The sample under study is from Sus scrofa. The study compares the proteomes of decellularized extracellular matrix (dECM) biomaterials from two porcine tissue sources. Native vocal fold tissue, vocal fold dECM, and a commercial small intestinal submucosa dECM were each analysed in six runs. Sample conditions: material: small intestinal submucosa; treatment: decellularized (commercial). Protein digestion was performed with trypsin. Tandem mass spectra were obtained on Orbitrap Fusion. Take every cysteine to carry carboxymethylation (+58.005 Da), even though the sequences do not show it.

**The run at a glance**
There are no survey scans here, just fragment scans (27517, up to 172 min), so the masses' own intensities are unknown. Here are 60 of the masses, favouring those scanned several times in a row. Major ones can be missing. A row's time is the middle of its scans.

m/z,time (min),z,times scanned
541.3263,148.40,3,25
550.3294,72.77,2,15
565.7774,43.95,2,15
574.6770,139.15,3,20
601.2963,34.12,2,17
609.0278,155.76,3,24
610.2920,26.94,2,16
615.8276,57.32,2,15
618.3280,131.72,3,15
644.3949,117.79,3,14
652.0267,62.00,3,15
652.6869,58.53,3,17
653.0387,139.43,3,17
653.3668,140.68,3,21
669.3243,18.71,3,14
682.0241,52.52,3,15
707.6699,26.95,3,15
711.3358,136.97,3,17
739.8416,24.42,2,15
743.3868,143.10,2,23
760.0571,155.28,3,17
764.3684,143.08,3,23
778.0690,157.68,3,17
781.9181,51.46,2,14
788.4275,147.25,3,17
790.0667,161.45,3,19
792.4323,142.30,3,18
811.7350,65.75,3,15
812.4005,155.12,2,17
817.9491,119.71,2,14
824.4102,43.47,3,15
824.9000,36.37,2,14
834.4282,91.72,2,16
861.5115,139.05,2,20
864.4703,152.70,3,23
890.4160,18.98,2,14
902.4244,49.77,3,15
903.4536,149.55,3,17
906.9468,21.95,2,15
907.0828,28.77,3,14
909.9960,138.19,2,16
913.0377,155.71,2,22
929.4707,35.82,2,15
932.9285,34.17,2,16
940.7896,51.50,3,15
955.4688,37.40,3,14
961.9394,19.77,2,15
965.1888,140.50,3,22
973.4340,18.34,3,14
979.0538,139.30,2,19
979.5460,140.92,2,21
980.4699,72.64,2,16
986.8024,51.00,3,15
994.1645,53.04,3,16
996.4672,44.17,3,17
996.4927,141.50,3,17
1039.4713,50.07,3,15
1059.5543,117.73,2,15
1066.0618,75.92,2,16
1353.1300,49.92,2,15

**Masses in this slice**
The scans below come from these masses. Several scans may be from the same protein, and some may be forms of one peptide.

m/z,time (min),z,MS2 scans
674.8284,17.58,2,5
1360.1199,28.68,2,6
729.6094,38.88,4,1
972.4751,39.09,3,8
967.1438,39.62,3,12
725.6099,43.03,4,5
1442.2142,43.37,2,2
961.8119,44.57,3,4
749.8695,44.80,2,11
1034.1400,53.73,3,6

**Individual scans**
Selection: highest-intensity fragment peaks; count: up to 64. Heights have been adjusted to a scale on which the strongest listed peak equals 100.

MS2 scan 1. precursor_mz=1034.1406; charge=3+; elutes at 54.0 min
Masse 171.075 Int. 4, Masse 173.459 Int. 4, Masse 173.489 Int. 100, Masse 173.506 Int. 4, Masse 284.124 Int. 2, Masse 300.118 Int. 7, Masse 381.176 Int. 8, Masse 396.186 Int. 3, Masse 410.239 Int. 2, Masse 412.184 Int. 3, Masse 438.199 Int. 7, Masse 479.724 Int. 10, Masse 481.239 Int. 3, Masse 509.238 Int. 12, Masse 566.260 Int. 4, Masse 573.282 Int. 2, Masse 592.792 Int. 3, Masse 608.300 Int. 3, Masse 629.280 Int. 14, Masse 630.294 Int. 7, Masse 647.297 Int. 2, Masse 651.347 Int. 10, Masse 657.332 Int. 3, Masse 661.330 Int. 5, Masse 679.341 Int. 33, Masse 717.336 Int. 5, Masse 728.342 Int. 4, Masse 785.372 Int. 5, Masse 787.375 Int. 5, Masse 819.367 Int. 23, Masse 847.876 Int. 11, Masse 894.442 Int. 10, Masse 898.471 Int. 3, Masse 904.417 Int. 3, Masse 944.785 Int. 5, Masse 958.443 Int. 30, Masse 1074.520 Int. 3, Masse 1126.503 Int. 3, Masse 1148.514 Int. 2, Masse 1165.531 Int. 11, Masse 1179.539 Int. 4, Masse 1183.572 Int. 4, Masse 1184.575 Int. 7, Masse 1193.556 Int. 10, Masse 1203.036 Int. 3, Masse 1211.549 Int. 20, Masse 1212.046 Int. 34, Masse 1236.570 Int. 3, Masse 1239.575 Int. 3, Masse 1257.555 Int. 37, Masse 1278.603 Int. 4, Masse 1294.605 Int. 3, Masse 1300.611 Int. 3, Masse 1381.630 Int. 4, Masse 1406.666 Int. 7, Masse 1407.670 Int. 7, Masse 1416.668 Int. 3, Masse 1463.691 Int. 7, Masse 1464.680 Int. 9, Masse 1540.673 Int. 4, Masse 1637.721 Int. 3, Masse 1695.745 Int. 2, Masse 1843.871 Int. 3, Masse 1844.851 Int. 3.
Top hit: GLP[Oxidation]GPP[Oxidation]GAP[Oxidation]GPQGFQGPPGEP[Oxidation]GEP[Oxidation]GASGPM[Oxidation]GPR
Confidence: 35%
Runners-up: none
From: Collagen type I alpha 1 chain (COL1A1, A0A8D1NJM6), if the peptide is right
Fragment matches:
Masse 171.075 Int. 4 int. P[Oxidation]G, Masse 173.459 Int. 4 unassigned, Masse 173.489 Int. 100 unassigned, Masse 173.506 Int. 4 unassigned, Masse 284.124 Int. 2 int. PGE, Masse 300.118 Int. 7 int. GEP[Oxidation], Masse 381.176 Int. 8 int. P[Oxidation]GPP[Oxidation], Masse 396.186 Int. 3 int. P[Oxidation]GPQ, Masse 410.239 Int. 2 unassigned, Masse 412.184 Int. 3 int. P[Oxidation]GAP[Oxidation]G, Masse 438.199 Int. 7 int. P[Oxidation]GPP[Oxidation]G, Masse 479.724 Int. 10 y10²⁺, Masse 481.239 Int. 3 unassigned, Masse 509.238 Int. 12 int. P[Oxidation]GPP[Oxidation]GA, Masse 566.260 Int. 4 unassigned, Masse 573.282 Int. 2 y5, Masse 592.792 Int. 3 unassigned, Masse 608.300 Int. 3 b7, Masse 629.280 Int. 14 y13²⁺, Masse 630.294 Int. 7 unassigned, Masse 647.297 Int. 2 unassigned, Masse 651.347 Int. 10 a8, Masse 657.332 Int. 3 unassigned, Masse 661.330 Int. 5 b8-H2O, Masse 679.341 Int. 33 b8, Masse 717.336 Int. 5 y7, Masse 728.342 Int. 4 unassigned, Masse 785.372 Int. 5 unassigned, Masse 787.375 Int. 5 unassigned, Masse 819.367 Int. 23 y17²⁺, Masse 847.876 Int. 11 y18²⁺, Masse 894.442 Int. 10 y10-CH4SO, Masse 898.471 Int. 3 unassigned, Masse 904.417 Int. 3 unassigned, Masse 944.785 Int. 5 unassigned, Masse 958.443 Int. 30 y10, Masse 1074.520 Int. 3 b12, Masse 1126.503 Int. 3 y23²⁺, Masse 1148.514 Int. 2 unassigned, Masse 1165.531 Int. 11 unassigned, Masse 1179.539 Int. 4 y25-CH4SO²⁺, Masse 1183.572 Int. 4 unassigned, Masse 1184.575 Int. 7 unassigned, Masse 1193.556 Int. 10 y13-CH4SO, Masse 1203.036 Int. 3 y25-NH3²⁺, Masse 1211.549 Int. 20 y25²⁺, Masse 1212.046 Int. 34 y25²⁺+i, Masse 1236.570 Int. 3 unassigned, Masse 1239.575 Int. 3 unassigned, Masse 1257.555 Int. 37 y13, Masse 1278.603 Int. 4 b14, Masse 1294.605 Int. 3 unassigned, Masse 1300.611 Int. 3 unassigned, Masse 1381.630 Int. 4 unassigned, Masse 1406.666 Int. 7 b15, Masse 1407.670 Int. 7 b15+i, Masse 1416.668 Int. 3 unassigned, Masse 1463.691 Int. 7 b16, Masse 1464.680 Int. 9 unassigned, Masse 1540.673 Int. 4 y16, Masse 1637.721 Int. 3 y17, Masse 1695.745 Int. 2 unassigned, Masse 1843.871 Int. 3 b20, Masse 1844.851 Int. 3 unassigned.

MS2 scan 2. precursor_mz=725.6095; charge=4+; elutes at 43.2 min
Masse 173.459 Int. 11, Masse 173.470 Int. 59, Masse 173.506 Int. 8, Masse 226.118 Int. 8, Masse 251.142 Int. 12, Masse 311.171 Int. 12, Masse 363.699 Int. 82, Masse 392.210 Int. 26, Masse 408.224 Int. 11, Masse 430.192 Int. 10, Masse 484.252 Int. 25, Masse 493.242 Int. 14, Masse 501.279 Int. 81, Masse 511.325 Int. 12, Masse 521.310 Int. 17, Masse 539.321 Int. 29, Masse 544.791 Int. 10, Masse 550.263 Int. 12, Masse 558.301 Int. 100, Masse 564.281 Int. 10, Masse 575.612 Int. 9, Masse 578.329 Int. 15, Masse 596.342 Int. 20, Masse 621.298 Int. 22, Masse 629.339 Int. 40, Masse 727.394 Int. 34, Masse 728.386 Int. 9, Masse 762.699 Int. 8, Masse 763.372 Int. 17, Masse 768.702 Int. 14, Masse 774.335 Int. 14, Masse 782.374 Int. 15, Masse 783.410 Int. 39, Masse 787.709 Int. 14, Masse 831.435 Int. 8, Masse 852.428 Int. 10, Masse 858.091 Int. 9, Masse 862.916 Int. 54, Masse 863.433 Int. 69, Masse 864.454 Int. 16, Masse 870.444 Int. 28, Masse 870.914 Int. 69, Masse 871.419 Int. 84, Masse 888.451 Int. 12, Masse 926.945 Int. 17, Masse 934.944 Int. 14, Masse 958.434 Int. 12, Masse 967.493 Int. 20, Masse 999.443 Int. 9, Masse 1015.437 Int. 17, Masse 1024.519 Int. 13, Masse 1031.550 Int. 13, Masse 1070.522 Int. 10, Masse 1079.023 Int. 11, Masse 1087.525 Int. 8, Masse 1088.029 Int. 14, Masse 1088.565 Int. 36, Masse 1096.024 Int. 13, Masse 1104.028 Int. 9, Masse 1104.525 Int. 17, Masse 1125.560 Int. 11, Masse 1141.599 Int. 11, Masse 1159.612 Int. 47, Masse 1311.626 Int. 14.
Top hit: unknown

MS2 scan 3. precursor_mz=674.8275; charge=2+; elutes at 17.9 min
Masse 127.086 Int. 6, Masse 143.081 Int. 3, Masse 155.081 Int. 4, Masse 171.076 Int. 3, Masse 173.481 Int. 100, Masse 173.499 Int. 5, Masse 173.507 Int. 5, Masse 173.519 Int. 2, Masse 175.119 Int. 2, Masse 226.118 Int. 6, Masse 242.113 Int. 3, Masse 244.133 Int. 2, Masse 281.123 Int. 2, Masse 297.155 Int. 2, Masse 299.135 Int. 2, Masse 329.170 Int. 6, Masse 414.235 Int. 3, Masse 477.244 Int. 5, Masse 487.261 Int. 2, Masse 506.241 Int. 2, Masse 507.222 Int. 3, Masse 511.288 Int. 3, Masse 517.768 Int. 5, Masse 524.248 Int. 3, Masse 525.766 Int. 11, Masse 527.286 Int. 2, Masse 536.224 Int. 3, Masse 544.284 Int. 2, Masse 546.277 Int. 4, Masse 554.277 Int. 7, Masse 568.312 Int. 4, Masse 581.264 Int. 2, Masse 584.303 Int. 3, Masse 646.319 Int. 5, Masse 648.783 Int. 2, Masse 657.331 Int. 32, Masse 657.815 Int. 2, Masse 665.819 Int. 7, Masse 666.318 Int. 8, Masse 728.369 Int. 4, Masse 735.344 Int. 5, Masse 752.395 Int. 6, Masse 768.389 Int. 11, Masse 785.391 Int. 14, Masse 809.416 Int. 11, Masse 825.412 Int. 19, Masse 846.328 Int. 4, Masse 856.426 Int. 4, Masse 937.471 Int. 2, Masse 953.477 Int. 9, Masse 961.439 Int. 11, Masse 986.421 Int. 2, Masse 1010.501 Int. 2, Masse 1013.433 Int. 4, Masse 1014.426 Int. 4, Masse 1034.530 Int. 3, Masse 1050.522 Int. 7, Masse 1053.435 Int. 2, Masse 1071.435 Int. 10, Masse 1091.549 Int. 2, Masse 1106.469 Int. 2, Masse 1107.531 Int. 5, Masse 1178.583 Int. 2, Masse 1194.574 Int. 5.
Top hit: GPSGPQGP[Oxidation]SGPP[Oxidation]GPK
Confidence: 40%
Runners-up: GPSGPQGPSGP[Oxidation]P[Oxidation]GPK (confidence 30%)
Too few site-determining ions to place the modification firmly.
From: Collagen type I alpha 1 chain (COL1A1, A0A8D1NJM6), if the peptide is right
Fragment matches, taking the likeliest candidate:
Masse 127.086 Int. 6 a2, Masse 143.081 Int. 3 unassigned, Masse 155.081 Int. 4 b2, Masse 171.076 Int. 3 unassigned, Masse 173.481 Int. 100 unassigned, Masse 173.499 Int. 5 unassigned, Masse 173.507 Int. 5 unassigned, Masse 173.519 Int. 2 unassigned, Masse 175.119 Int. 2 unassigned, Masse 226.118 Int. 6 unassigned, Masse 242.113 Int. 3 b3, Masse 244.133 Int. 2 unassigned, Masse 281.123 Int. 2 b4-H2O, Masse 297.155 Int. 2 unassigned, Masse 299.135 Int. 2 b4, Masse 329.170 Int. 6 unassigned, Masse 414.235 Int. 3 y4, Masse 477.244 Int. 5 y10²⁺, Masse 487.261 Int. 2 unassigned, Masse 506.241 Int. 2 b6-H2O, Masse 507.222 Int. 3 b6-NH3, Masse 511.288 Int. 3 y5, Masse 517.768 Int. 5 unassigned, Masse 524.248 Int. 3 b6, Masse 525.766 Int. 11 y11²⁺, Masse 527.286 Int. 2 unassigned, Masse 536.224 Int. 3 unassigned, Masse 544.284 Int. 2 unassigned, Masse 546.277 Int. 4 unassigned, Masse 554.277 Int. 7 y12²⁺, Masse 568.312 Int. 4 y6, Masse 581.264 Int. 2 b7, Masse 584.303 Int. 3 unassigned, Masse 646.319 Int. 5 y14²⁺, Masse 648.783 Int. 2 unassigned, Masse 657.331 Int. 32 unassigned, Masse 657.815 Int. 2 unassigned, Masse 665.819 Int. 7 precursor-H2O²⁺, Masse 666.318 Int. 8 precursor-NH3²⁺, Masse 728.369 Int. 4 unassigned, Masse 735.344 Int. 5 unassigned, Masse 752.395 Int. 6 unassigned, Masse 768.389 Int. 11 y8, Masse 785.391 Int. 14 unassigned, Masse 809.416 Int. 11 unassigned, Masse 825.412 Int. 19 y9, Masse 846.328 Int. 4 unassigned, Masse 856.426 Int. 4 unassigned, Masse 937.471 Int. 2 unassigned, Masse 953.477 Int. 9 y10, Masse 961.439 Int. 11 unassigned, Masse 986.421 Int. 2 unassigned, Masse 1010.501 Int. 2 unassigned, Masse 1013.433 Int. 4 unassigned, Masse 1014.426 Int. 4 unassigned, Masse 1034.530 Int. 3 unassigned, Masse 1050.522 Int. 7 y11, Masse 1053.435 Int. 2 unassigned, Masse 1071.435 Int. 10 unassigned, Masse 1091.549 Int. 2 unassigned, Masse 1106.469 Int. 2 unassigned, Masse 1107.531 Int. 5 y12, Masse 1178.583 Int. 2 unassigned, Masse 1194.574 Int. 5 y13.

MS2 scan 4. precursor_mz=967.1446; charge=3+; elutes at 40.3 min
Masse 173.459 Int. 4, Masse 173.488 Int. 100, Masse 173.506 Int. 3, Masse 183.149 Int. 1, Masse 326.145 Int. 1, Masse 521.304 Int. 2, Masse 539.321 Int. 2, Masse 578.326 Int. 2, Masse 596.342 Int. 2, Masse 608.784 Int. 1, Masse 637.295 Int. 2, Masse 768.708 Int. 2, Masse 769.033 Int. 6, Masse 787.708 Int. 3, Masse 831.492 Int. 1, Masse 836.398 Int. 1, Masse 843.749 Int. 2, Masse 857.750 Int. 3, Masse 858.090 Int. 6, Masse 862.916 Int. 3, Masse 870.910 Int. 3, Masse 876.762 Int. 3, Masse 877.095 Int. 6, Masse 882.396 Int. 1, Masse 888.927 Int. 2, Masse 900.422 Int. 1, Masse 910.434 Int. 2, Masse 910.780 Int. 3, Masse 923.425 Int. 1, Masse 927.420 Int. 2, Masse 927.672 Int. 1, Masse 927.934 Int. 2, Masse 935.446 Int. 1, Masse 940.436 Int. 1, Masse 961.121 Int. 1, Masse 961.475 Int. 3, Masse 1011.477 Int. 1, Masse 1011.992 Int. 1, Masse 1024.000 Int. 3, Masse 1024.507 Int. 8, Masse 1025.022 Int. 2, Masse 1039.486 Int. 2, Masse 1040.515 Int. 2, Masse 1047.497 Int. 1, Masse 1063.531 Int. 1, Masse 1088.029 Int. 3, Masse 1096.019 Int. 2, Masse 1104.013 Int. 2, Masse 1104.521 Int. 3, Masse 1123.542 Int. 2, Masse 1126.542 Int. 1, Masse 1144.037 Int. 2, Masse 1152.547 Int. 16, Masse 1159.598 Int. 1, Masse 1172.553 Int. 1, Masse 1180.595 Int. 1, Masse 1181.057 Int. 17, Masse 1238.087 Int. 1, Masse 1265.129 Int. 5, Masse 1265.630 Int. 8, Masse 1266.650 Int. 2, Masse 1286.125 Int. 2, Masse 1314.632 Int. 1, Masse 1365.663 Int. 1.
Top hit: GLTGPIGPP[Oxidation]GPAGAP[Oxidation]GDKGETGP[Oxidation]SGPAGPTGAR
Confidence: 10%
Runners-up: GLTGPIGPP[Oxidation]GPAGAP[Oxidation]GDKGETGPSGP[Oxidation]AGPTGAR (confidence 10%); GLTGPIGPP[Oxidation]GPAGAP[Oxidation]GDKGETGPSGPAGP[Oxidation]TGAR (confidence 10%)
Too few site-determining ions to place the modification firmly.
From: Collagen type I alpha 1 chain (COL1A1, A0A8D1NJM6), if the peptide is right
Fragment matches, taking the likeliest candidate:
Masse 173.459 Int. 4 unassigned, Masse 173.488 Int. 100 unassigned, Masse 173.506 Int. 3 unassigned, Masse 183.149 Int. 1 unassigned, Masse 326.145 Int. 1 unassigned, Masse 521.304 Int. 2 b6-H2O, Masse 539.321 Int. 2 b6, Masse 578.326 Int. 2 b7-H2O, Masse 596.342 Int. 2 b7, Masse 608.784 Int. 1 unassigned, Masse 637.295 Int. 2 unassigned, Masse 768.708 Int. 2 unassigned, Masse 769.033 Int. 6 unassigned, Masse 787.708 Int. 3 unassigned, Masse 831.492 Int. 1 unassigned, Masse 836.398 Int. 1 unassigned, Masse 843.749 Int. 2 unassigned, Masse 857.750 Int. 3 unassigned, Masse 858.090 Int. 6 unassigned, Masse 862.916 Int. 3 unassigned, Masse 870.910 Int. 3 y19²⁺, Masse 876.762 Int. 3 y30³⁺, Masse 877.095 Int. 6 y30³⁺+i, Masse 882.396 Int. 1 unassigned, Masse 888.927 Int. 2 unassigned, Masse 900.422 Int. 1 unassigned, Masse 910.434 Int. 2 unassigned, Masse 910.780 Int. 3 unassigned, Masse 923.425 Int. 1 unassigned, Masse 927.420 Int. 2 unassigned, Masse 927.672 Int. 1 unassigned, Masse 927.934 Int. 2 unassigned, Masse 935.446 Int. 1 unassigned, Masse 940.436 Int. 1 unassigned, Masse 961.121 Int. 1 unassigned, Masse 961.475 Int. 3 precursor-NH3³⁺, Masse 1011.477 Int. 1 unassigned, Masse 1011.992 Int. 1 unassigned, Masse 1024.000 Int. 3 unassigned, Masse 1024.507 Int. 8 unassigned, Masse 1025.022 Int. 2 unassigned, Masse 1039.486 Int. 2 unassigned, Masse 1040.515 Int. 2 y12, Masse 1047.497 Int. 1 y24²⁺, Masse 1063.531 Int. 1 unassigned, Masse 1088.029 Int. 3 unassigned, Masse 1096.019 Int. 2 unassigned, Masse 1104.013 Int. 2 y25²⁺, Masse 1104.521 Int. 3 y25²⁺+i, Masse 1123.542 Int. 2 y13-H2O, Masse 1126.542 Int. 1 unassigned, Masse 1144.037 Int. 2 y26-NH3²⁺, Masse 1152.547 Int. 16 y26²⁺, Masse 1159.598 Int. 1 b14, Masse 1172.553 Int. 1 y27-NH3²⁺, Masse 1180.595 Int. 1 unassigned, Masse 1181.057 Int. 17 y27²⁺, Masse 1238.087 Int. 1 unassigned, Masse 1265.129 Int. 5 unassigned, Masse 1265.630 Int. 8 unassigned, Masse 1266.650 Int. 2 unassigned, Masse 1286.125 Int. 2 y29²⁺, Masse 1314.632 Int. 1 y30²⁺, Masse 1365.663 Int. 1 unassigned.

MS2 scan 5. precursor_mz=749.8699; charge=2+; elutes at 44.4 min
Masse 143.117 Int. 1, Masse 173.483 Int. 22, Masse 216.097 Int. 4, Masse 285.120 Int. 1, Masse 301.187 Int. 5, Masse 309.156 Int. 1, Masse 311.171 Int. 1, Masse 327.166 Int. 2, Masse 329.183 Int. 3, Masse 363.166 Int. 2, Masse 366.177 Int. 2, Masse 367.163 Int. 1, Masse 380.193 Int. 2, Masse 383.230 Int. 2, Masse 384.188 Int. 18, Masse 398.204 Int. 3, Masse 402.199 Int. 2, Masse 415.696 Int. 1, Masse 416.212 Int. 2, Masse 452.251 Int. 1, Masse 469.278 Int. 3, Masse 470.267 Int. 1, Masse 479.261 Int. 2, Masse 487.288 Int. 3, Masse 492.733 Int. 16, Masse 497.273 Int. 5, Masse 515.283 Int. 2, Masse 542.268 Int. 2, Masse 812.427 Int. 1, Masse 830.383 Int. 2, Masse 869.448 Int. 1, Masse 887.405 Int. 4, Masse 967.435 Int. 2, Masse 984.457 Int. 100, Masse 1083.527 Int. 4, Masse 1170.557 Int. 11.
Top hit: SAGISVPGPM[Dioxidation]GPSGPR
Confidence: 85%
Runners-up: none
From: Collagen type I alpha 1 chain (COL1A1, A0A8D1NJM6)
Fragment matches:
Masse 143.117 Int. 1 unassigned, Masse 173.483 Int. 22 unassigned, Masse 216.097 Int. 4 b3, Masse 285.120 Int. 1 unassigned, Masse 301.187 Int. 5 a4, Masse 309.156 Int. 1 unassigned, Masse 311.171 Int. 1 b4-H2O, Masse 327.166 Int. 2 unassigned, Masse 329.183 Int. 3 b4, Masse 363.166 Int. 2 unassigned, Masse 366.177 Int. 2 unassigned, Masse 367.163 Int. 1 unassigned, Masse 380.193 Int. 2 unassigned, Masse 383.230 Int. 2 unassigned, Masse 384.188 Int. 18 unassigned, Masse 398.204 Int. 3 b5-H2O, Masse 402.199 Int. 2 unassigned, Masse 415.696 Int. 1 y8²⁺, Masse 416.212 Int. 2 b5, Masse 452.251 Int. 1 unassigned, Masse 469.278 Int. 3 unassigned, Masse 470.267 Int. 1 unassigned, Masse 479.261 Int. 2 unassigned, Masse 487.288 Int. 3 a6, Masse 492.733 Int. 16 y10²⁺, Masse 497.273 Int. 5 b6-H2O, Masse 515.283 Int. 2 b6, Masse 542.268 Int. 2 y11²⁺, Masse 812.427 Int. 1 unassigned, Masse 830.383 Int. 2 y8, Masse 869.448 Int. 1 unassigned, Masse 887.405 Int. 4 y9, Masse 967.435 Int. 2 y10-NH3, Masse 984.457 Int. 100 y10, Masse 1083.527 Int. 4 unassigned, Masse 1170.557 Int. 11 b13.

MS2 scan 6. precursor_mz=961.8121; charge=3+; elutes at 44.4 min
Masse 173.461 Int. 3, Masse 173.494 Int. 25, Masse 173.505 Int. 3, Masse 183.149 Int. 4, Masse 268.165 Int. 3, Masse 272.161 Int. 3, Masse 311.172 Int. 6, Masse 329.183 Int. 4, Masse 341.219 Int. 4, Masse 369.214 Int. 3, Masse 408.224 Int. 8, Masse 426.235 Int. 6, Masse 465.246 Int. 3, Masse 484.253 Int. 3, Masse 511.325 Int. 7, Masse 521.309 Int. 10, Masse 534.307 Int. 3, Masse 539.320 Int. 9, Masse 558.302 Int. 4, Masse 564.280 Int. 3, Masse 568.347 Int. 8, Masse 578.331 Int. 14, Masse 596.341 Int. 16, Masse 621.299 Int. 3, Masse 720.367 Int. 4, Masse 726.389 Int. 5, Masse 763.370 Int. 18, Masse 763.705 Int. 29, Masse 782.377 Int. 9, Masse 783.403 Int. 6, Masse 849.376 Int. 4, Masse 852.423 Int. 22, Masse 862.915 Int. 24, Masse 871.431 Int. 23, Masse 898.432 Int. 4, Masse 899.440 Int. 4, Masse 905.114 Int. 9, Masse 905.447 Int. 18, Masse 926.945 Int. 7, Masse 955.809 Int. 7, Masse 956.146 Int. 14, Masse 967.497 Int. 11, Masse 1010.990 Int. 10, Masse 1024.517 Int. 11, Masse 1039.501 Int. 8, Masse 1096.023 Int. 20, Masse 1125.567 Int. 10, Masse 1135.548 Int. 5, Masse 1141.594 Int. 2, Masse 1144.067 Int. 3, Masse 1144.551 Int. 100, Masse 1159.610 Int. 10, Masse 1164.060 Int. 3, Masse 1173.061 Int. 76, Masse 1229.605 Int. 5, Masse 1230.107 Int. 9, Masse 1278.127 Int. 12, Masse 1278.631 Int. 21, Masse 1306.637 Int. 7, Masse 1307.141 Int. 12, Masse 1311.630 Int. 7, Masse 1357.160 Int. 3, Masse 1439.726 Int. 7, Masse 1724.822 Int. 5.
Top hit: GLTGPIGPP[Oxidation]GPAGAP[Oxidation]GDKGETGPSGPAGPTGAR
Confidence: 75%
Runners-up: none
From: Collagen type I alpha 1 chain (COL1A1, A0A8D1NJM6), if the peptide is right
Fragment matches:
Masse 173.461 Int. 3 unassigned, Masse 173.494 Int. 25 unassigned, Masse 173.505 Int. 3 unassigned, Masse 183.149 Int. 4 unassigned, Masse 268.165 Int. 3 int. GPI, Masse 272.161 Int. 3 b3, Masse 311.172 Int. 6 b4-H2O, Masse 329.183 Int. 4 b4, Masse 341.219 Int. 4 unassigned, Masse 369.214 Int. 3 int. LTGP, Masse 408.224 Int. 8 b5-H2O, Masse 426.235 Int. 6 b5, Masse 465.246 Int. 3 unassigned, Masse 484.253 Int. 3 y11²⁺, Masse 511.325 Int. 7 a6, Masse 521.309 Int. 10 b6-H2O, Masse 534.307 Int. 3 unassigned, Masse 539.320 Int. 9 b6, Masse 558.302 Int. 4 y6, Masse 564.280 Int. 3 unassigned, Masse 568.347 Int. 8 a7, Masse 578.331 Int. 14 b7-H2O, Masse 596.341 Int. 16 b7, Masse 621.299 Int. 3 unassigned, Masse 720.367 Int. 4 y16²⁺, Masse 726.389 Int. 5 y8, Masse 763.370 Int. 18 unassigned, Masse 763.705 Int. 29 unassigned, Masse 782.377 Int. 9 unassigned, Masse 783.403 Int. 6 unassigned, Masse 849.376 Int. 4 unassigned, Masse 852.423 Int. 22 unassigned, Masse 862.915 Int. 24 y19²⁺, Masse 871.431 Int. 23 b20-NH3²⁺, Masse 898.432 Int. 4 y20²⁺, Masse 899.440 Int. 4 unassigned, Masse 905.114 Int. 9 y31³⁺, Masse 905.447 Int. 18 y31³⁺+i, Masse 926.945 Int. 7 y21²⁺, Masse 955.809 Int. 7 precursor-H2O³⁺, Masse 956.146 Int. 14 precursor-NH3³⁺, Masse 967.497 Int. 11 y11, Masse 1010.990 Int. 10 y23²⁺, Masse 1024.517 Int. 11 y12, Masse 1039.501 Int. 8 y24²⁺, Masse 1096.023 Int. 20 y25²⁺, Masse 1125.567 Int. 10 y13, Masse 1135.548 Int. 5 y26-H2O²⁺, Masse 1141.594 Int. 2 b14-H2O, Masse 1144.067 Int. 3 unassigned, Masse 1144.551 Int. 100 y26²⁺, Masse 1159.610 Int. 10 b14, Masse 1164.060 Int. 3 y27-H2O²⁺, Masse 1173.061 Int. 76 y27²⁺, Masse 1229.605 Int. 5 y28²⁺, Masse 1230.107 Int. 9 y28²⁺+i, Masse 1278.127 Int. 12 y29²⁺, Masse 1278.631 Int. 21 y29²⁺+i, Masse 1306.637 Int. 7 y30²⁺, Masse 1307.141 Int. 12 y30²⁺+i, Masse 1311.630 Int. 7 y15, Masse 1357.160 Int. 3 y31²⁺, Masse 1439.726 Int. 7 y16, Masse 1724.822 Int. 5 y19.

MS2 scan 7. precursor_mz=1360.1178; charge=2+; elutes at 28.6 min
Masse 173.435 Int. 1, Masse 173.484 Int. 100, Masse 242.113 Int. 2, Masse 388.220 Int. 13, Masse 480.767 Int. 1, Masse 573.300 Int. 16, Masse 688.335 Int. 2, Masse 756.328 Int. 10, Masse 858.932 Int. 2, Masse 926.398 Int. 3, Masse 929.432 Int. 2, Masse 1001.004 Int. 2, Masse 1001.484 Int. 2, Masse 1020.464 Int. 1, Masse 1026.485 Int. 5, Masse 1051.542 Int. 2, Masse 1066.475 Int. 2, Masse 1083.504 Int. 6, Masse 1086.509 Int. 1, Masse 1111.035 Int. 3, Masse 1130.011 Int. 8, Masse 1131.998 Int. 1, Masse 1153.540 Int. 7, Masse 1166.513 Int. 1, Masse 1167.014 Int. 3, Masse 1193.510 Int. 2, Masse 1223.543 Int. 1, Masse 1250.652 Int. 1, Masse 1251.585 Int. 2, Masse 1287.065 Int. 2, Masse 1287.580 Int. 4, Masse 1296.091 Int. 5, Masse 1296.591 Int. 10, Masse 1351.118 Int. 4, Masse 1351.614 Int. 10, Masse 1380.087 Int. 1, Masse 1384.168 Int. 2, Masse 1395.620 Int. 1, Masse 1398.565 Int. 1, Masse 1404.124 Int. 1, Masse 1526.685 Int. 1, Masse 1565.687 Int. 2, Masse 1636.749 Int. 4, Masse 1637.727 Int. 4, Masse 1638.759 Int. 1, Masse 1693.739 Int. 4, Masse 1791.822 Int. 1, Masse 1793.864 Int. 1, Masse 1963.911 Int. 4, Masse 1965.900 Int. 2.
Top hit: GAP[Oxidation]GDRGEP[Oxidation]GPP[Oxidation]GPAGFAGPP[Oxidation]GADGQP[Oxidation]GAK
Confidence: 35%
Runners-up: none
From: Collagen type I alpha 1 chain (COL1A1, A0A8D1NJM6), if the peptide is right
Fragment matches:
Masse 173.435 Int. 1 unassigned, Masse 173.484 Int. 100 unassigned, Masse 242.113 Int. 2 b3, Masse 388.220 Int. 13 y4, Masse 480.767 Int. 1 unassigned, Masse 573.300 Int. 16 y6, Masse 688.335 Int. 2 y7, Masse 756.328 Int. 10 b8, Masse 858.932 Int. 2 unassigned, Masse 926.398 Int. 3 b10, Masse 929.432 Int. 2 y10, Masse 1001.004 Int. 2 unassigned, Masse 1001.484 Int. 2 unassigned, Masse 1020.464 Int. 1 unassigned, Masse 1026.485 Int. 5 y11, Masse 1051.542 Int. 2 unassigned, Masse 1066.475 Int. 2 y12-NH3, Masse 1083.504 Int. 6 y12, Masse 1086.509 Int. 1 unassigned, Masse 1111.035 Int. 3 unassigned, Masse 1130.011 Int. 8 unassigned, Masse 1131.998 Int. 1 unassigned, Masse 1153.540 Int. 7 y25²⁺, Masse 1166.513 Int. 1 b26²⁺, Masse 1167.014 Int. 3 b26²⁺+i, Masse 1193.510 Int. 2 b13, Masse 1223.543 Int. 1 unassigned, Masse 1250.652 Int. 1 unassigned, Masse 1251.585 Int. 2 unassigned, Masse 1287.065 Int. 2 b29²⁺, Masse 1287.580 Int. 4 y28-NH3²⁺, Masse 1296.091 Int. 5 y28²⁺, Masse 1296.591 Int. 10 y28²⁺+i, Masse 1351.118 Int. 4 precursor-H2O²⁺, Masse 1351.614 Int. 10 precursor-NH3²⁺, Masse 1380.087 Int. 1 unassigned, Masse 1384.168 Int. 2 unassigned, Masse 1395.620 Int. 1 unassigned, Masse 1398.565 Int. 1 unassigned, Masse 1404.124 Int. 1 unassigned, Masse 1526.685 Int. 1 unassigned, Masse 1565.687 Int. 2 b17, Masse 1636.749 Int. 4 b18, Masse 1637.727 Int. 4 unassigned, Masse 1638.759 Int. 1 unassigned, Masse 1693.739 Int. 4 b19, Masse 1791.822 Int. 1 unassigned, Masse 1793.864 Int. 1 y20, Masse 1963.911 Int. 4 y22, Masse 1965.900 Int. 2 unassigned.

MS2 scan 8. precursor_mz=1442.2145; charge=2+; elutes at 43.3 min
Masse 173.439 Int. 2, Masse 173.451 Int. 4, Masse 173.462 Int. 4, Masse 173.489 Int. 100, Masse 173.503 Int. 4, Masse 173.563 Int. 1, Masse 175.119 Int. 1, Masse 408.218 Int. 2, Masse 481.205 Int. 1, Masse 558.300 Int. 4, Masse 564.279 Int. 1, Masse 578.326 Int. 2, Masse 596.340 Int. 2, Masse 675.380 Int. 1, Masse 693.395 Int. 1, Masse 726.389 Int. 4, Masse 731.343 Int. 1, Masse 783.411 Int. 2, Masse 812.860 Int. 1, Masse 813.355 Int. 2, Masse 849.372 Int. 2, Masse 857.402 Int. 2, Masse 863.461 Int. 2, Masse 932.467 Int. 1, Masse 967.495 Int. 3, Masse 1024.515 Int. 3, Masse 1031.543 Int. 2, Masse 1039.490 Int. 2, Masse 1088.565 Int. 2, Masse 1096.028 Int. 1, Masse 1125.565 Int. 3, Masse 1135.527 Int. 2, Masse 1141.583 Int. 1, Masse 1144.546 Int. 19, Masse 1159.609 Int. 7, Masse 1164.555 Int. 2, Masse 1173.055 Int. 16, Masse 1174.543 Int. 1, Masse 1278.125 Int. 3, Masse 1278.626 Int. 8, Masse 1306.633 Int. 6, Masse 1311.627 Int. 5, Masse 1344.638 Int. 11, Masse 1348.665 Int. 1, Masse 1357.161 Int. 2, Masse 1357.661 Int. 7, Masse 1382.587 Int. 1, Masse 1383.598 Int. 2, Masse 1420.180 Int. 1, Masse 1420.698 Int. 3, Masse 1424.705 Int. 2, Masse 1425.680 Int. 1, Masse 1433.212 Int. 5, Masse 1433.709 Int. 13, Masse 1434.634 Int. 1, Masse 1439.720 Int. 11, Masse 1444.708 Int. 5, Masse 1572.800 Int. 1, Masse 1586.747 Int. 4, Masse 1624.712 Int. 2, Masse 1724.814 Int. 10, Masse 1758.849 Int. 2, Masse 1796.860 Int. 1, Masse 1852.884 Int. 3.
Top hit: GLTGPIGPP[Oxidation]GPAGAP[Oxidation]GDKGETGPSGPAGPTGAR
Confidence: 75%
Runners-up: none
From: Collagen type I alpha 1 chain (COL1A1, A0A8D1NJM6), if the peptide is right
Fragment matches:
Masse 173.439 Int. 2 unassigned, Masse 173.451 Int. 4 unassigned, Masse 173.462 Int. 4 unassigned, Masse 173.489 Int. 100 unassigned, Masse 173.503 Int. 4 unassigned, Masse 173.563 Int. 1 unassigned, Masse 175.119 Int. 1 y1, Masse 408.218 Int. 2 unassigned, Masse 481.205 Int. 1 unassigned, Masse 558.300 Int. 4 y6, Masse 564.279 Int. 1 unassigned, Masse 578.326 Int. 2 b7-H2O, Masse 596.340 Int. 2 b7, Masse 675.380 Int. 1 b8-H2O, Masse 693.395 Int. 1 b8, Masse 726.389 Int. 4 y8, Masse 731.343 Int. 1 unassigned, Masse 783.411 Int. 2 y9, Masse 812.860 Int. 1 unassigned, Masse 813.355 Int. 2 unassigned, Masse 849.372 Int. 2 unassigned, Masse 857.402 Int. 2 unassigned, Masse 863.461 Int. 2 b10, Masse 932.467 Int. 1 unassigned, Masse 967.495 Int. 3 y11, Masse 1024.515 Int. 3 y12, Masse 1031.543 Int. 2 b12, Masse 1039.490 Int. 2 y24²⁺, Masse 1088.565 Int. 2 b13, Masse 1096.028 Int. 1 y25²⁺, Masse 1125.565 Int. 3 y13, Masse 1135.527 Int. 2 unassigned, Masse 1141.583 Int. 1 unassigned, Masse 1144.546 Int. 19 y26²⁺, Masse 1159.609 Int. 7 b14, Masse 1164.555 Int. 2 y27-NH3²⁺, Masse 1173.055 Int. 16 y27²⁺, Masse 1174.543 Int. 1 unassigned, Masse 1278.125 Int. 3 y29²⁺, Masse 1278.626 Int. 8 y29²⁺+i, Masse 1306.633 Int. 6 y30²⁺, Masse 1311.627 Int. 5 y15, Masse 1344.638 Int. 11 unassigned, Masse 1348.665 Int. 1 unassigned, Masse 1357.161 Int. 2 y31²⁺, Masse 1357.661 Int. 7 unassigned, Masse 1382.587 Int. 1 unassigned, Masse 1383.598 Int. 2 unassigned, Masse 1420.180 Int. 1 unassigned, Masse 1420.698 Int. 3 unassigned, Masse 1424.705 Int. 2 unassigned, Masse 1425.680 Int. 1 unassigned, Masse 1433.212 Int. 5 precursor-H2O²⁺, Masse 1433.709 Int. 13 precursor-NH3²⁺, Masse 1434.634 Int. 1 unassigned, Masse 1439.720 Int. 11 y16, Masse 1444.708 Int. 5 b17, Masse 1572.800 Int. 1 b18, Masse 1586.747 Int. 4 unassigned, Masse 1624.712 Int. 2 unassigned, Masse 1724.814 Int. 10 y19, Masse 1758.849 Int. 2 b20, Masse 1796.860 Int. 1 unassigned, Masse 1852.884 Int. 3 y21.

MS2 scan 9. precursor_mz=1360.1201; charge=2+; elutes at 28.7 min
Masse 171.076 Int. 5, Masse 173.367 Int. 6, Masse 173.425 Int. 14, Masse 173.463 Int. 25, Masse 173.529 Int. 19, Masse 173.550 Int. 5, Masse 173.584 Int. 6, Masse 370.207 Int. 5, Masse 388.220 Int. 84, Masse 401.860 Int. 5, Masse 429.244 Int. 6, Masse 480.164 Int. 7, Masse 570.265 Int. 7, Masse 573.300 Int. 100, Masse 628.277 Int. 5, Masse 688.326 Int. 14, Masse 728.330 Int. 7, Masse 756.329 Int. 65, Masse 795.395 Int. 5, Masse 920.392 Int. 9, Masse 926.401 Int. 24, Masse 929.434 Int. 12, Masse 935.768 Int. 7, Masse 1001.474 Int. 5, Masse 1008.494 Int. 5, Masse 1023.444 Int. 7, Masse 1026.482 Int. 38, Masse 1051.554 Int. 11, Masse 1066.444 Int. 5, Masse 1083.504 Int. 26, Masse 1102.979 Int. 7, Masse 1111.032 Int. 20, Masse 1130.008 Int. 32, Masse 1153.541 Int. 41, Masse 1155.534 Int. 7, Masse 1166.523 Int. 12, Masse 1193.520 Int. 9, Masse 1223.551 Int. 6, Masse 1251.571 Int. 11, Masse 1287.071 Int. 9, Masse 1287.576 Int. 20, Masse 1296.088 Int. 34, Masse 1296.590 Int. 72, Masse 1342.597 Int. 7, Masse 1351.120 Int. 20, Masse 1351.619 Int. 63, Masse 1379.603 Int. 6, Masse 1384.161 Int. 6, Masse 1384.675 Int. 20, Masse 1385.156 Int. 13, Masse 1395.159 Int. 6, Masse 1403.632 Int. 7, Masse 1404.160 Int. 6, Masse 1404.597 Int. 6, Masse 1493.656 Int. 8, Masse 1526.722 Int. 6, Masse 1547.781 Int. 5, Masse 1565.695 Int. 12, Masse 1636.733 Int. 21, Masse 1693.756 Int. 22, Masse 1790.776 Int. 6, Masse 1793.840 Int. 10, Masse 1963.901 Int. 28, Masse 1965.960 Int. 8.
Top hit: GAP[Oxidation]GDRGEP[Oxidation]GPP[Oxidation]GPAGFAGPP[Oxidation]GADGQP[Oxidation]GAK
Confidence: 70%
Runners-up: none
From: Collagen type I alpha 1 chain (COL1A1, A0A8D1NJM6), if the peptide is right
Fragment matches:
Masse 171.076 Int. 5 int. P[Oxidation]G, Masse 173.367 Int. 6 unassigned, Masse 173.425 Int. 14 unassigned, Masse 173.463 Int. 25 unassigned, Masse 173.529 Int. 19 unassigned, Masse 173.550 Int. 5 unassigned, Masse 173.584 Int. 6 unassigned, Masse 370.207 Int. 5 y4-H2O, Masse 388.220 Int. 84 y4, Masse 401.860 Int. 5 unassigned, Masse 429.244 Int. 6 unassigned, Masse 480.164 Int. 7 unassigned, Masse 570.265 Int. 7 b6, Masse 573.300 Int. 100 y6, Masse 628.277 Int. 5 unassigned, Masse 688.326 Int. 14 y7, Masse 728.330 Int. 7 a8, Masse 756.329 Int. 65 b8, Masse 795.395 Int. 5 unassigned, Masse 920.392 Int. 9 unassigned, Masse 926.401 Int. 24 b10, Masse 929.434 Int. 12 y10, Masse 935.768 Int. 7 unassigned, Masse 1001.474 Int. 5 unassigned, Masse 1008.494 Int. 5 unassigned, Masse 1023.444 Int. 7 b11, Masse 1026.482 Int. 38 y11, Masse 1051.554 Int. 11 unassigned, Masse 1066.444 Int. 5 unassigned, Masse 1083.504 Int. 26 y12, Masse 1102.979 Int. 7 unassigned, Masse 1111.032 Int. 20 unassigned, Masse 1130.008 Int. 32 unassigned, Masse 1153.541 Int. 41 y25²⁺, Masse 1155.534 Int. 7 unassigned, Masse 1166.523 Int. 12 b26²⁺, Masse 1193.520 Int. 9 b13, Masse 1223.551 Int. 6 unassigned, Masse 1251.571 Int. 11 unassigned, Masse 1287.071 Int. 9 b29²⁺, Masse 1287.576 Int. 20 y28-NH3²⁺, Masse 1296.088 Int. 34 y28²⁺, Masse 1296.590 Int. 72 y28²⁺+i, Masse 1342.597 Int. 7 unassigned, Masse 1351.120 Int. 20 precursor-H2O²⁺, Masse 1351.619 Int. 63 precursor-NH3²⁺, Masse 1379.603 Int. 6 unassigned, Masse 1384.161 Int. 6 unassigned, Masse 1384.675 Int. 20 unassigned, Masse 1385.156 Int. 13 unassigned, Masse 1395.159 Int. 6 unassigned, Masse 1403.632 Int. 7 unassigned, Masse 1404.160 Int. 6 unassigned, Masse 1404.597 Int. 6 unassigned, Masse 1493.656 Int. 8 unassigned, Masse 1526.722 Int. 6 y17, Masse 1547.781 Int. 5 unassigned, Masse 1565.695 Int. 12 b17, Masse 1636.733 Int. 21 b18, Masse 1693.756 Int. 22 b19, Masse 1790.776 Int. 6 unassigned, Masse 1793.840 Int. 10 y20, Masse 1963.901 Int. 28 y22, Masse 1965.960 Int. 8 unassigned.

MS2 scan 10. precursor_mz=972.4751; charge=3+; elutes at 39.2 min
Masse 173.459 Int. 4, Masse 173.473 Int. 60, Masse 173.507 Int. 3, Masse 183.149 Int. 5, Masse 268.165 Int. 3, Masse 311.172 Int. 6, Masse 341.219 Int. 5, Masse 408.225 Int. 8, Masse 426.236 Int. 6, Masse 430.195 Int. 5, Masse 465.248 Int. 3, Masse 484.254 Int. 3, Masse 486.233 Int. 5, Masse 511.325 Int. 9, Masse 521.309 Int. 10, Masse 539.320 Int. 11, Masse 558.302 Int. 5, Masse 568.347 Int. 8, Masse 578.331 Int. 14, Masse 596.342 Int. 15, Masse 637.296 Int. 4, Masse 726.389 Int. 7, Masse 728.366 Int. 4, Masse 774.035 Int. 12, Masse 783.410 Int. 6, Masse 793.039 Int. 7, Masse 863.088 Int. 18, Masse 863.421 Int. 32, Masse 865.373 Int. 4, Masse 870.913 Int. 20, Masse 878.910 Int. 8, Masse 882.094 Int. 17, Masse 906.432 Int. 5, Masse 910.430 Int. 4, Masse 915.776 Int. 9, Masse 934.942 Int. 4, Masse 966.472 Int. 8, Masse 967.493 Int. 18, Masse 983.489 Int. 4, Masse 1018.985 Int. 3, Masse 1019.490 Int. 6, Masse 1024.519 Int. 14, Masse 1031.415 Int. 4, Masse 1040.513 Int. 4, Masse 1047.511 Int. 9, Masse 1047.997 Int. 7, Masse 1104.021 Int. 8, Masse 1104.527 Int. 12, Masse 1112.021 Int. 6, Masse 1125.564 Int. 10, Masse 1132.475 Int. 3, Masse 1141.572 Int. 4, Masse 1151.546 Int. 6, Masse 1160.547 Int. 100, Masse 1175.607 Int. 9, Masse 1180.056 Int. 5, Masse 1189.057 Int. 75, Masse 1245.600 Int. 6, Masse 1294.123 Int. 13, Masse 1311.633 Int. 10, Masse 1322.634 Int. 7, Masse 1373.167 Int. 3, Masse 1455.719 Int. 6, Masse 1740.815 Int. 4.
Top hit: GLTGPIGP[Oxidation]P[Oxidation]GPAGAP[Oxidation]GDKGETGP[Oxidation]SGPAGPTGAR
Confidence: 70%
Runners-up: none
From: Collagen type I alpha 1 chain (COL1A1, A0A8D1NJM6), if the peptide is right
Fragment matches:
Masse 173.459 Int. 4 unassigned, Masse 173.473 Int. 60 unassigned, Masse 173.507 Int. 3 unassigned, Masse 183.149 Int. 5 unassigned, Masse 268.165 Int. 3 int. GPI, Masse 311.172 Int. 6 b4-H2O, Masse 341.219 Int. 5 unassigned, Masse 408.225 Int. 8 b5-H2O, Masse 426.236 Int. 6 b5, Masse 430.195 Int. 5 int. DKGE, Masse 465.248 Int. 3 unassigned, Masse 484.254 Int. 3 y5-NH3, Masse 486.233 Int. 5 unassigned, Masse 511.325 Int. 9 a6, Masse 521.309 Int. 10 b6-H2O, Masse 539.320 Int. 11 b6, Masse 558.302 Int. 5 y6, Masse 568.347 Int. 8 a7, Masse 578.331 Int. 14 b7-H2O, Masse 596.342 Int. 15 b7, Masse 637.296 Int. 4 unassigned, Masse 726.389 Int. 7 y8, Masse 728.366 Int. 4 y16²⁺, Masse 774.035 Int. 12 unassigned, Masse 783.410 Int. 6 y9, Masse 793.039 Int. 7 unassigned, Masse 863.088 Int. 18 unassigned, Masse 863.421 Int. 32 unassigned, Masse 865.373 Int. 4 unassigned, Masse 870.913 Int. 20 y19²⁺, Masse 878.910 Int. 8 unassigned, Masse 882.094 Int. 17 y30³⁺, Masse 906.432 Int. 5 y20²⁺, Masse 910.430 Int. 4 unassigned, Masse 915.776 Int. 9 y31³⁺, Masse 934.942 Int. 4 y21²⁺, Masse 966.472 Int. 8 precursor-H2O³⁺, Masse 967.493 Int. 18 unassigned, Masse 983.489 Int. 4 y11, Masse 1018.985 Int. 3 y23²⁺, Masse 1019.490 Int. 6 y23²⁺+i, Masse 1024.519 Int. 14 unassigned, Masse 1031.415 Int. 4 unassigned, Masse 1040.513 Int. 4 y12, Masse 1047.511 Int. 9 unassigned, Masse 1047.997 Int. 7 unassigned, Masse 1104.021 Int. 8 y25²⁺, Masse 1104.527 Int. 12 y25²⁺+i, Masse 1112.021 Int. 6 unassigned, Masse 1125.564 Int. 10 unassigned, Masse 1132.475 Int. 3 unassigned, Masse 1141.572 Int. 4 y13, Masse 1151.546 Int. 6 y26-H2O²⁺, Masse 1160.547 Int. 100 y26²⁺, Masse 1175.607 Int. 9 b14, Masse 1180.056 Int. 5 y27-H2O²⁺, Masse 1189.057 Int. 75 y27²⁺, Masse 1245.600 Int. 6 y28²⁺, Masse 1294.123 Int. 13 y29²⁺, Masse 1311.633 Int. 10 unassigned, Masse 1322.634 Int. 7 y30²⁺, Masse 1373.167 Int. 3 y31²⁺, Masse 1455.719 Int. 6 y16, Masse 1740.815 Int. 4 y19.

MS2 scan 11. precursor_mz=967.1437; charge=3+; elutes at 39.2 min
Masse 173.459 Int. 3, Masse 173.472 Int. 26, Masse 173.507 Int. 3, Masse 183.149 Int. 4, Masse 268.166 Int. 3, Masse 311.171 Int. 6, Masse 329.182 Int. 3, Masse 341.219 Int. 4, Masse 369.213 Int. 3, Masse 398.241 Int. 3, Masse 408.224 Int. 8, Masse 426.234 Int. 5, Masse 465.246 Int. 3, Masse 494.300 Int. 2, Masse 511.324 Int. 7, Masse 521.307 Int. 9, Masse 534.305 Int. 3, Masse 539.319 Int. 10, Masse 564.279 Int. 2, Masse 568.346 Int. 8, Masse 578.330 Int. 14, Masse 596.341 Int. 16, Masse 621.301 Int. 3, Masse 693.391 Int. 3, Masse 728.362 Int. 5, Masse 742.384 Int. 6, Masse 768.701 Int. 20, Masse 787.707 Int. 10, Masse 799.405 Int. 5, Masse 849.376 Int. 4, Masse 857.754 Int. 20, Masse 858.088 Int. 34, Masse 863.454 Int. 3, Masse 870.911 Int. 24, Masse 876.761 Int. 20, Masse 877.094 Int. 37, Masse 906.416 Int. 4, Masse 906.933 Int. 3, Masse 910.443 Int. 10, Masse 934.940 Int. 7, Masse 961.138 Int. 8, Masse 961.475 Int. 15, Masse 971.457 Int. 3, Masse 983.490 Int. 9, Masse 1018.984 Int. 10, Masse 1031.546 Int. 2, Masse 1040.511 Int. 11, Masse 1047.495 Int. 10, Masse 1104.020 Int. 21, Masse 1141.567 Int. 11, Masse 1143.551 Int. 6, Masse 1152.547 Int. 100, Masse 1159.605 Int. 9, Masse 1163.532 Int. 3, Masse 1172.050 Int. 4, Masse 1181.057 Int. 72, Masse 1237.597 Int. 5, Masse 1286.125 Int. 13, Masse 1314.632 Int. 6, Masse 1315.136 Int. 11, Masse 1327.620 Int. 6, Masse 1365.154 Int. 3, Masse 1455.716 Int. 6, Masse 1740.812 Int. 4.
Top hit: GLTGPIGPP[Oxidation]GPAGAP[Oxidation]GDKGETGPSGP[Oxidation]AGPTGAR
Confidence: 35%
Runners-up: GLTGPIGPP[Oxidation]GPAGAP[Oxidation]GDKGETGPSGPAGP[Oxidation]TGAR (confidence 35%)
Too few site-determining ions to place the modification firmly.
From: Collagen type I alpha 1 chain (COL1A1, A0A8D1NJM6), if the peptide is right
Fragment matches, taking the likeliest candidate:
Masse 173.459 Int. 3 unassigned, Masse 173.472 Int. 26 unassigned, Masse 173.507 Int. 3 unassigned, Masse 183.149 Int. 4 unassigned, Masse 268.166 Int. 3 int. GPI, Masse 311.171 Int. 6 b4-H2O, Masse 329.182 Int. 3 b4, Masse 341.219 Int. 4 unassigned, Masse 369.213 Int. 3 int. LTGP, Masse 398.241 Int. 3 a5, Masse 408.224 Int. 8 b5-H2O, Masse 426.234 Int. 5 b5, Masse 465.246 Int. 3 unassigned, Masse 494.300 Int. 2 unassigned, Masse 511.324 Int. 7 a6, Masse 521.307 Int. 9 b6-H2O, Masse 534.305 Int. 3 unassigned, Masse 539.319 Int. 10 b6, Masse 564.279 Int. 2 unassigned, Masse 568.346 Int. 8 a7, Masse 578.330 Int. 14 b7-H2O, Masse 596.341 Int. 16 b7, Masse 621.301 Int. 3 unassigned, Masse 693.391 Int. 3 b8, Masse 728.362 Int. 5 y16²⁺, Masse 742.384 Int. 6 y8, Masse 768.701 Int. 20 unassigned, Masse 787.707 Int. 10 unassigned, Masse 799.405 Int. 5 y9, Masse 849.376 Int. 4 unassigned, Masse 857.754 Int. 20 unassigned, Masse 858.088 Int. 34 unassigned, Masse 863.454 Int. 3 b10, Masse 870.911 Int. 24 y19²⁺, Masse 876.761 Int. 20 y30³⁺, Masse 877.094 Int. 37 y30³⁺+i, Masse 906.416 Int. 4 unassigned, Masse 906.933 Int. 3 unassigned, Masse 910.443 Int. 10 y31³⁺, Masse 934.940 Int. 7 y21²⁺, Masse 961.138 Int. 8 precursor-H2O³⁺, Masse 961.475 Int. 15 precursor-NH3³⁺, Masse 971.457 Int. 3 unassigned, Masse 983.490 Int. 9 y11, Masse 1018.984 Int. 10 y23²⁺, Masse 1031.546 Int. 2 b12, Masse 1040.511 Int. 11 y12, Masse 1047.495 Int. 10 y24²⁺, Masse 1104.020 Int. 21 y25²⁺, Masse 1141.567 Int. 11 y13, Masse 1143.551 Int. 6 y26-H2O²⁺, Masse 1152.547 Int. 100 y26²⁺, Masse 1159.605 Int. 9 b14, Masse 1163.532 Int. 3 unassigned, Masse 1172.050 Int. 4 y27-H2O²⁺, Masse 1181.057 Int. 72 y27²⁺, Masse 1237.597 Int. 5 y28²⁺, Masse 1286.125 Int. 13 y29²⁺, Masse 1314.632 Int. 6 y30²⁺, Masse 1315.136 Int. 11 y30²⁺+i, Masse 1327.620 Int. 6 y15, Masse 1365.154 Int. 3 y31²⁺, Masse 1455.716 Int. 6 y16, Masse 1740.812 Int. 4 y19.

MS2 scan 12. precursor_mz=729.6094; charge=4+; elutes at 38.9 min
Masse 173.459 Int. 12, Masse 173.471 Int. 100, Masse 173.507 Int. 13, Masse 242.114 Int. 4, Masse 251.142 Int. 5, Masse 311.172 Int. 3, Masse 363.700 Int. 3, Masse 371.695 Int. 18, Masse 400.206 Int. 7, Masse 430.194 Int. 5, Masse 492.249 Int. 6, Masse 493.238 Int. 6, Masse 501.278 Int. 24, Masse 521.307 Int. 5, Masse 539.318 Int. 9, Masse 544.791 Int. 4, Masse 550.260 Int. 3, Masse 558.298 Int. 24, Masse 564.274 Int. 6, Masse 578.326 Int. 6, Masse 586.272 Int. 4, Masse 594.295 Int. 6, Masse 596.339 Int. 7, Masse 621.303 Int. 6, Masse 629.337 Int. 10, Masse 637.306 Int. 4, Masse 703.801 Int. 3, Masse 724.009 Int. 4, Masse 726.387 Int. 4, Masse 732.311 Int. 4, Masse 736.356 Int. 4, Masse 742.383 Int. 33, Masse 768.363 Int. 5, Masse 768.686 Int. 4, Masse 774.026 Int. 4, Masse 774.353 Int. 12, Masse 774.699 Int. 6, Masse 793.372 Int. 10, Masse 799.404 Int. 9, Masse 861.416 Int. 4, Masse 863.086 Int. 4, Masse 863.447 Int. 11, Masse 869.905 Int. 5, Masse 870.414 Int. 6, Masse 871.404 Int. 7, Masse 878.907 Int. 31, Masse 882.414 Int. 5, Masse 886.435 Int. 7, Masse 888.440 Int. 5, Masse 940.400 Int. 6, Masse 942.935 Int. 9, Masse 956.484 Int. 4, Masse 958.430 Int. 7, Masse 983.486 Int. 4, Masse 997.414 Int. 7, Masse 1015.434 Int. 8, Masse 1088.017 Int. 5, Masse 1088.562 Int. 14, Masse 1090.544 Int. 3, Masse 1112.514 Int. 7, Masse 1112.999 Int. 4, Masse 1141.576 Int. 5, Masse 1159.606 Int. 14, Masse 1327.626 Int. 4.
Top hit: GLTGPIGPP[Oxidation]GPAGAP[Oxidation]GDKGETGP[Oxidation]SGP[Oxidation]AGPTGAR
Confidence: 35%
Runners-up: none
From: Collagen type I alpha 1 chain (COL1A1, A0A8D1NJM6), if the peptide is right
Fragment matches:
Masse 173.459 Int. 12 unassigned, Masse 173.471 Int. 100 unassigned, Masse 173.507 Int. 13 unassigned, Masse 242.114 Int. 4 int. GAP[Oxidation], Masse 251.142 Int. 5 y5²⁺, Masse 311.172 Int. 3 b4-H2O, Masse 363.700 Int. 3 unassigned, Masse 371.695 Int. 18 y8²⁺, Masse 400.206 Int. 7 y9²⁺, Masse 430.194 Int. 5 int. DKGE, Masse 492.249 Int. 6 unassigned, Masse 493.238 Int. 6 int. PP[Oxidation]GPAG, Masse 501.278 Int. 24 y5, Masse 521.307 Int. 5 b6-H2O, Masse 539.318 Int. 9 b6, Masse 544.791 Int. 4 unassigned, Masse 550.260 Int. 3 unassigned, Masse 558.298 Int. 24 y6, Masse 564.274 Int. 6 unassigned, Masse 578.326 Int. 6 b7-H2O, Masse 586.272 Int. 4 y19³⁺, Masse 594.295 Int. 6 unassigned, Masse 596.339 Int. 7 b7, Masse 621.303 Int. 6 unassigned, Masse 629.337 Int. 10 y7, Masse 637.306 Int. 4 unassigned, Masse 703.801 Int. 3 unassigned, Masse 724.009 Int. 4 unassigned, Masse 726.387 Int. 4 unassigned, Masse 732.311 Int. 4 unassigned, Masse 736.356 Int. 4 y16²⁺, Masse 742.383 Int. 33 y8, Masse 768.363 Int. 5 unassigned, Masse 768.686 Int. 4 unassigned, Masse 774.026 Int. 4 y26³⁺, Masse 774.353 Int. 12 unassigned, Masse 774.699 Int. 6 unassigned, Masse 793.372 Int. 10 unassigned, Masse 799.404 Int. 9 y9, Masse 861.416 Int. 4 unassigned, Masse 863.086 Int. 4 y29³⁺, Masse 863.447 Int. 11 unassigned, Masse 869.905 Int. 5 y19-H2O²⁺, Masse 870.414 Int. 6 y19-H2O²⁺+i, Masse 871.404 Int. 7 unassigned, Masse 878.907 Int. 31 y19²⁺, Masse 882.414 Int. 5 unassigned, Masse 886.435 Int. 7 y10, Masse 888.440 Int. 5 unassigned, Masse 940.400 Int. 6 unassigned, Masse 942.935 Int. 9 y21²⁺, Masse 956.484 Int. 4 unassigned, Masse 958.430 Int. 7 unassigned, Masse 983.486 Int. 4 unassigned, Masse 997.414 Int. 7 unassigned, Masse 1015.434 Int. 8 unassigned, Masse 1088.017 Int. 5 unassigned, Masse 1088.562 Int. 14 b13, Masse 1090.544 Int. 3 unassigned, Masse 1112.514 Int. 7 unassigned, Masse 1112.999 Int. 4 unassigned, Masse 1141.576 Int. 5 unassigned, Masse 1159.606 Int. 14 b14, Masse 1327.626 Int. 4 unassigned.

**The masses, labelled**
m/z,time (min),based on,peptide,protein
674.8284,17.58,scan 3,GPSGPQGP[Oxidation]SGPP[Oxidation]GPK (only a guess),"COL1A1, if the peptide is right"
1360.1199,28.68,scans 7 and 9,GAP[Oxidation]GDRGEP[Oxidation]GPP[Oxidation]GPAGFAGPP[Oxidation]GADGQP[Oxidation]GAK (uncertain),"COL1A1, if the peptide is right"
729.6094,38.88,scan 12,GLTGPIGPP[Oxidation]GPAGAP[Oxidation]GDKGETGP[Oxidation]SGP[Oxidation]AGPTGAR (only a guess),"COL1A1, if the peptide is right"
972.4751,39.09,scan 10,GLTGPIGP[Oxidation]P[Oxidation]GPAGAP[Oxidation]GDKGETGP[Oxidation]SGPAGPTGAR (uncertain),"COL1A1, if the peptide is right"
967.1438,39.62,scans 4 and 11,GLTGPIGPP[Oxidation]GPAGAP[Oxidation]GDKGETGPSGP[Oxidation]AGPTGAR (only a guess),"COL1A1, if the peptide is right"
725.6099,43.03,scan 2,unknown,-
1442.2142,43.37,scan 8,GLTGPIGPP[Oxidation]GPAGAP[Oxidation]GDKGETGPSGPAGPTGAR (uncertain),"COL1A1, if the peptide is right"
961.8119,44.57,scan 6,GLTGPIGPP[Oxidation]GPAGAP[Oxidation]GDKGETGPSGPAGPTGAR (uncertain),"COL1A1, if the peptide is right"
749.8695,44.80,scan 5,SAGISVPGPM[Dioxidation]GPSGPR,COL1A1
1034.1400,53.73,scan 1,GLP[Oxidation]GPP[Oxidation]GAP[Oxidation]GPQGFQGPPGEP[Oxidation]GEP[Oxidation]GASGPM[Oxidation]GPR (only a guess),"COL1A1, if the peptide is right"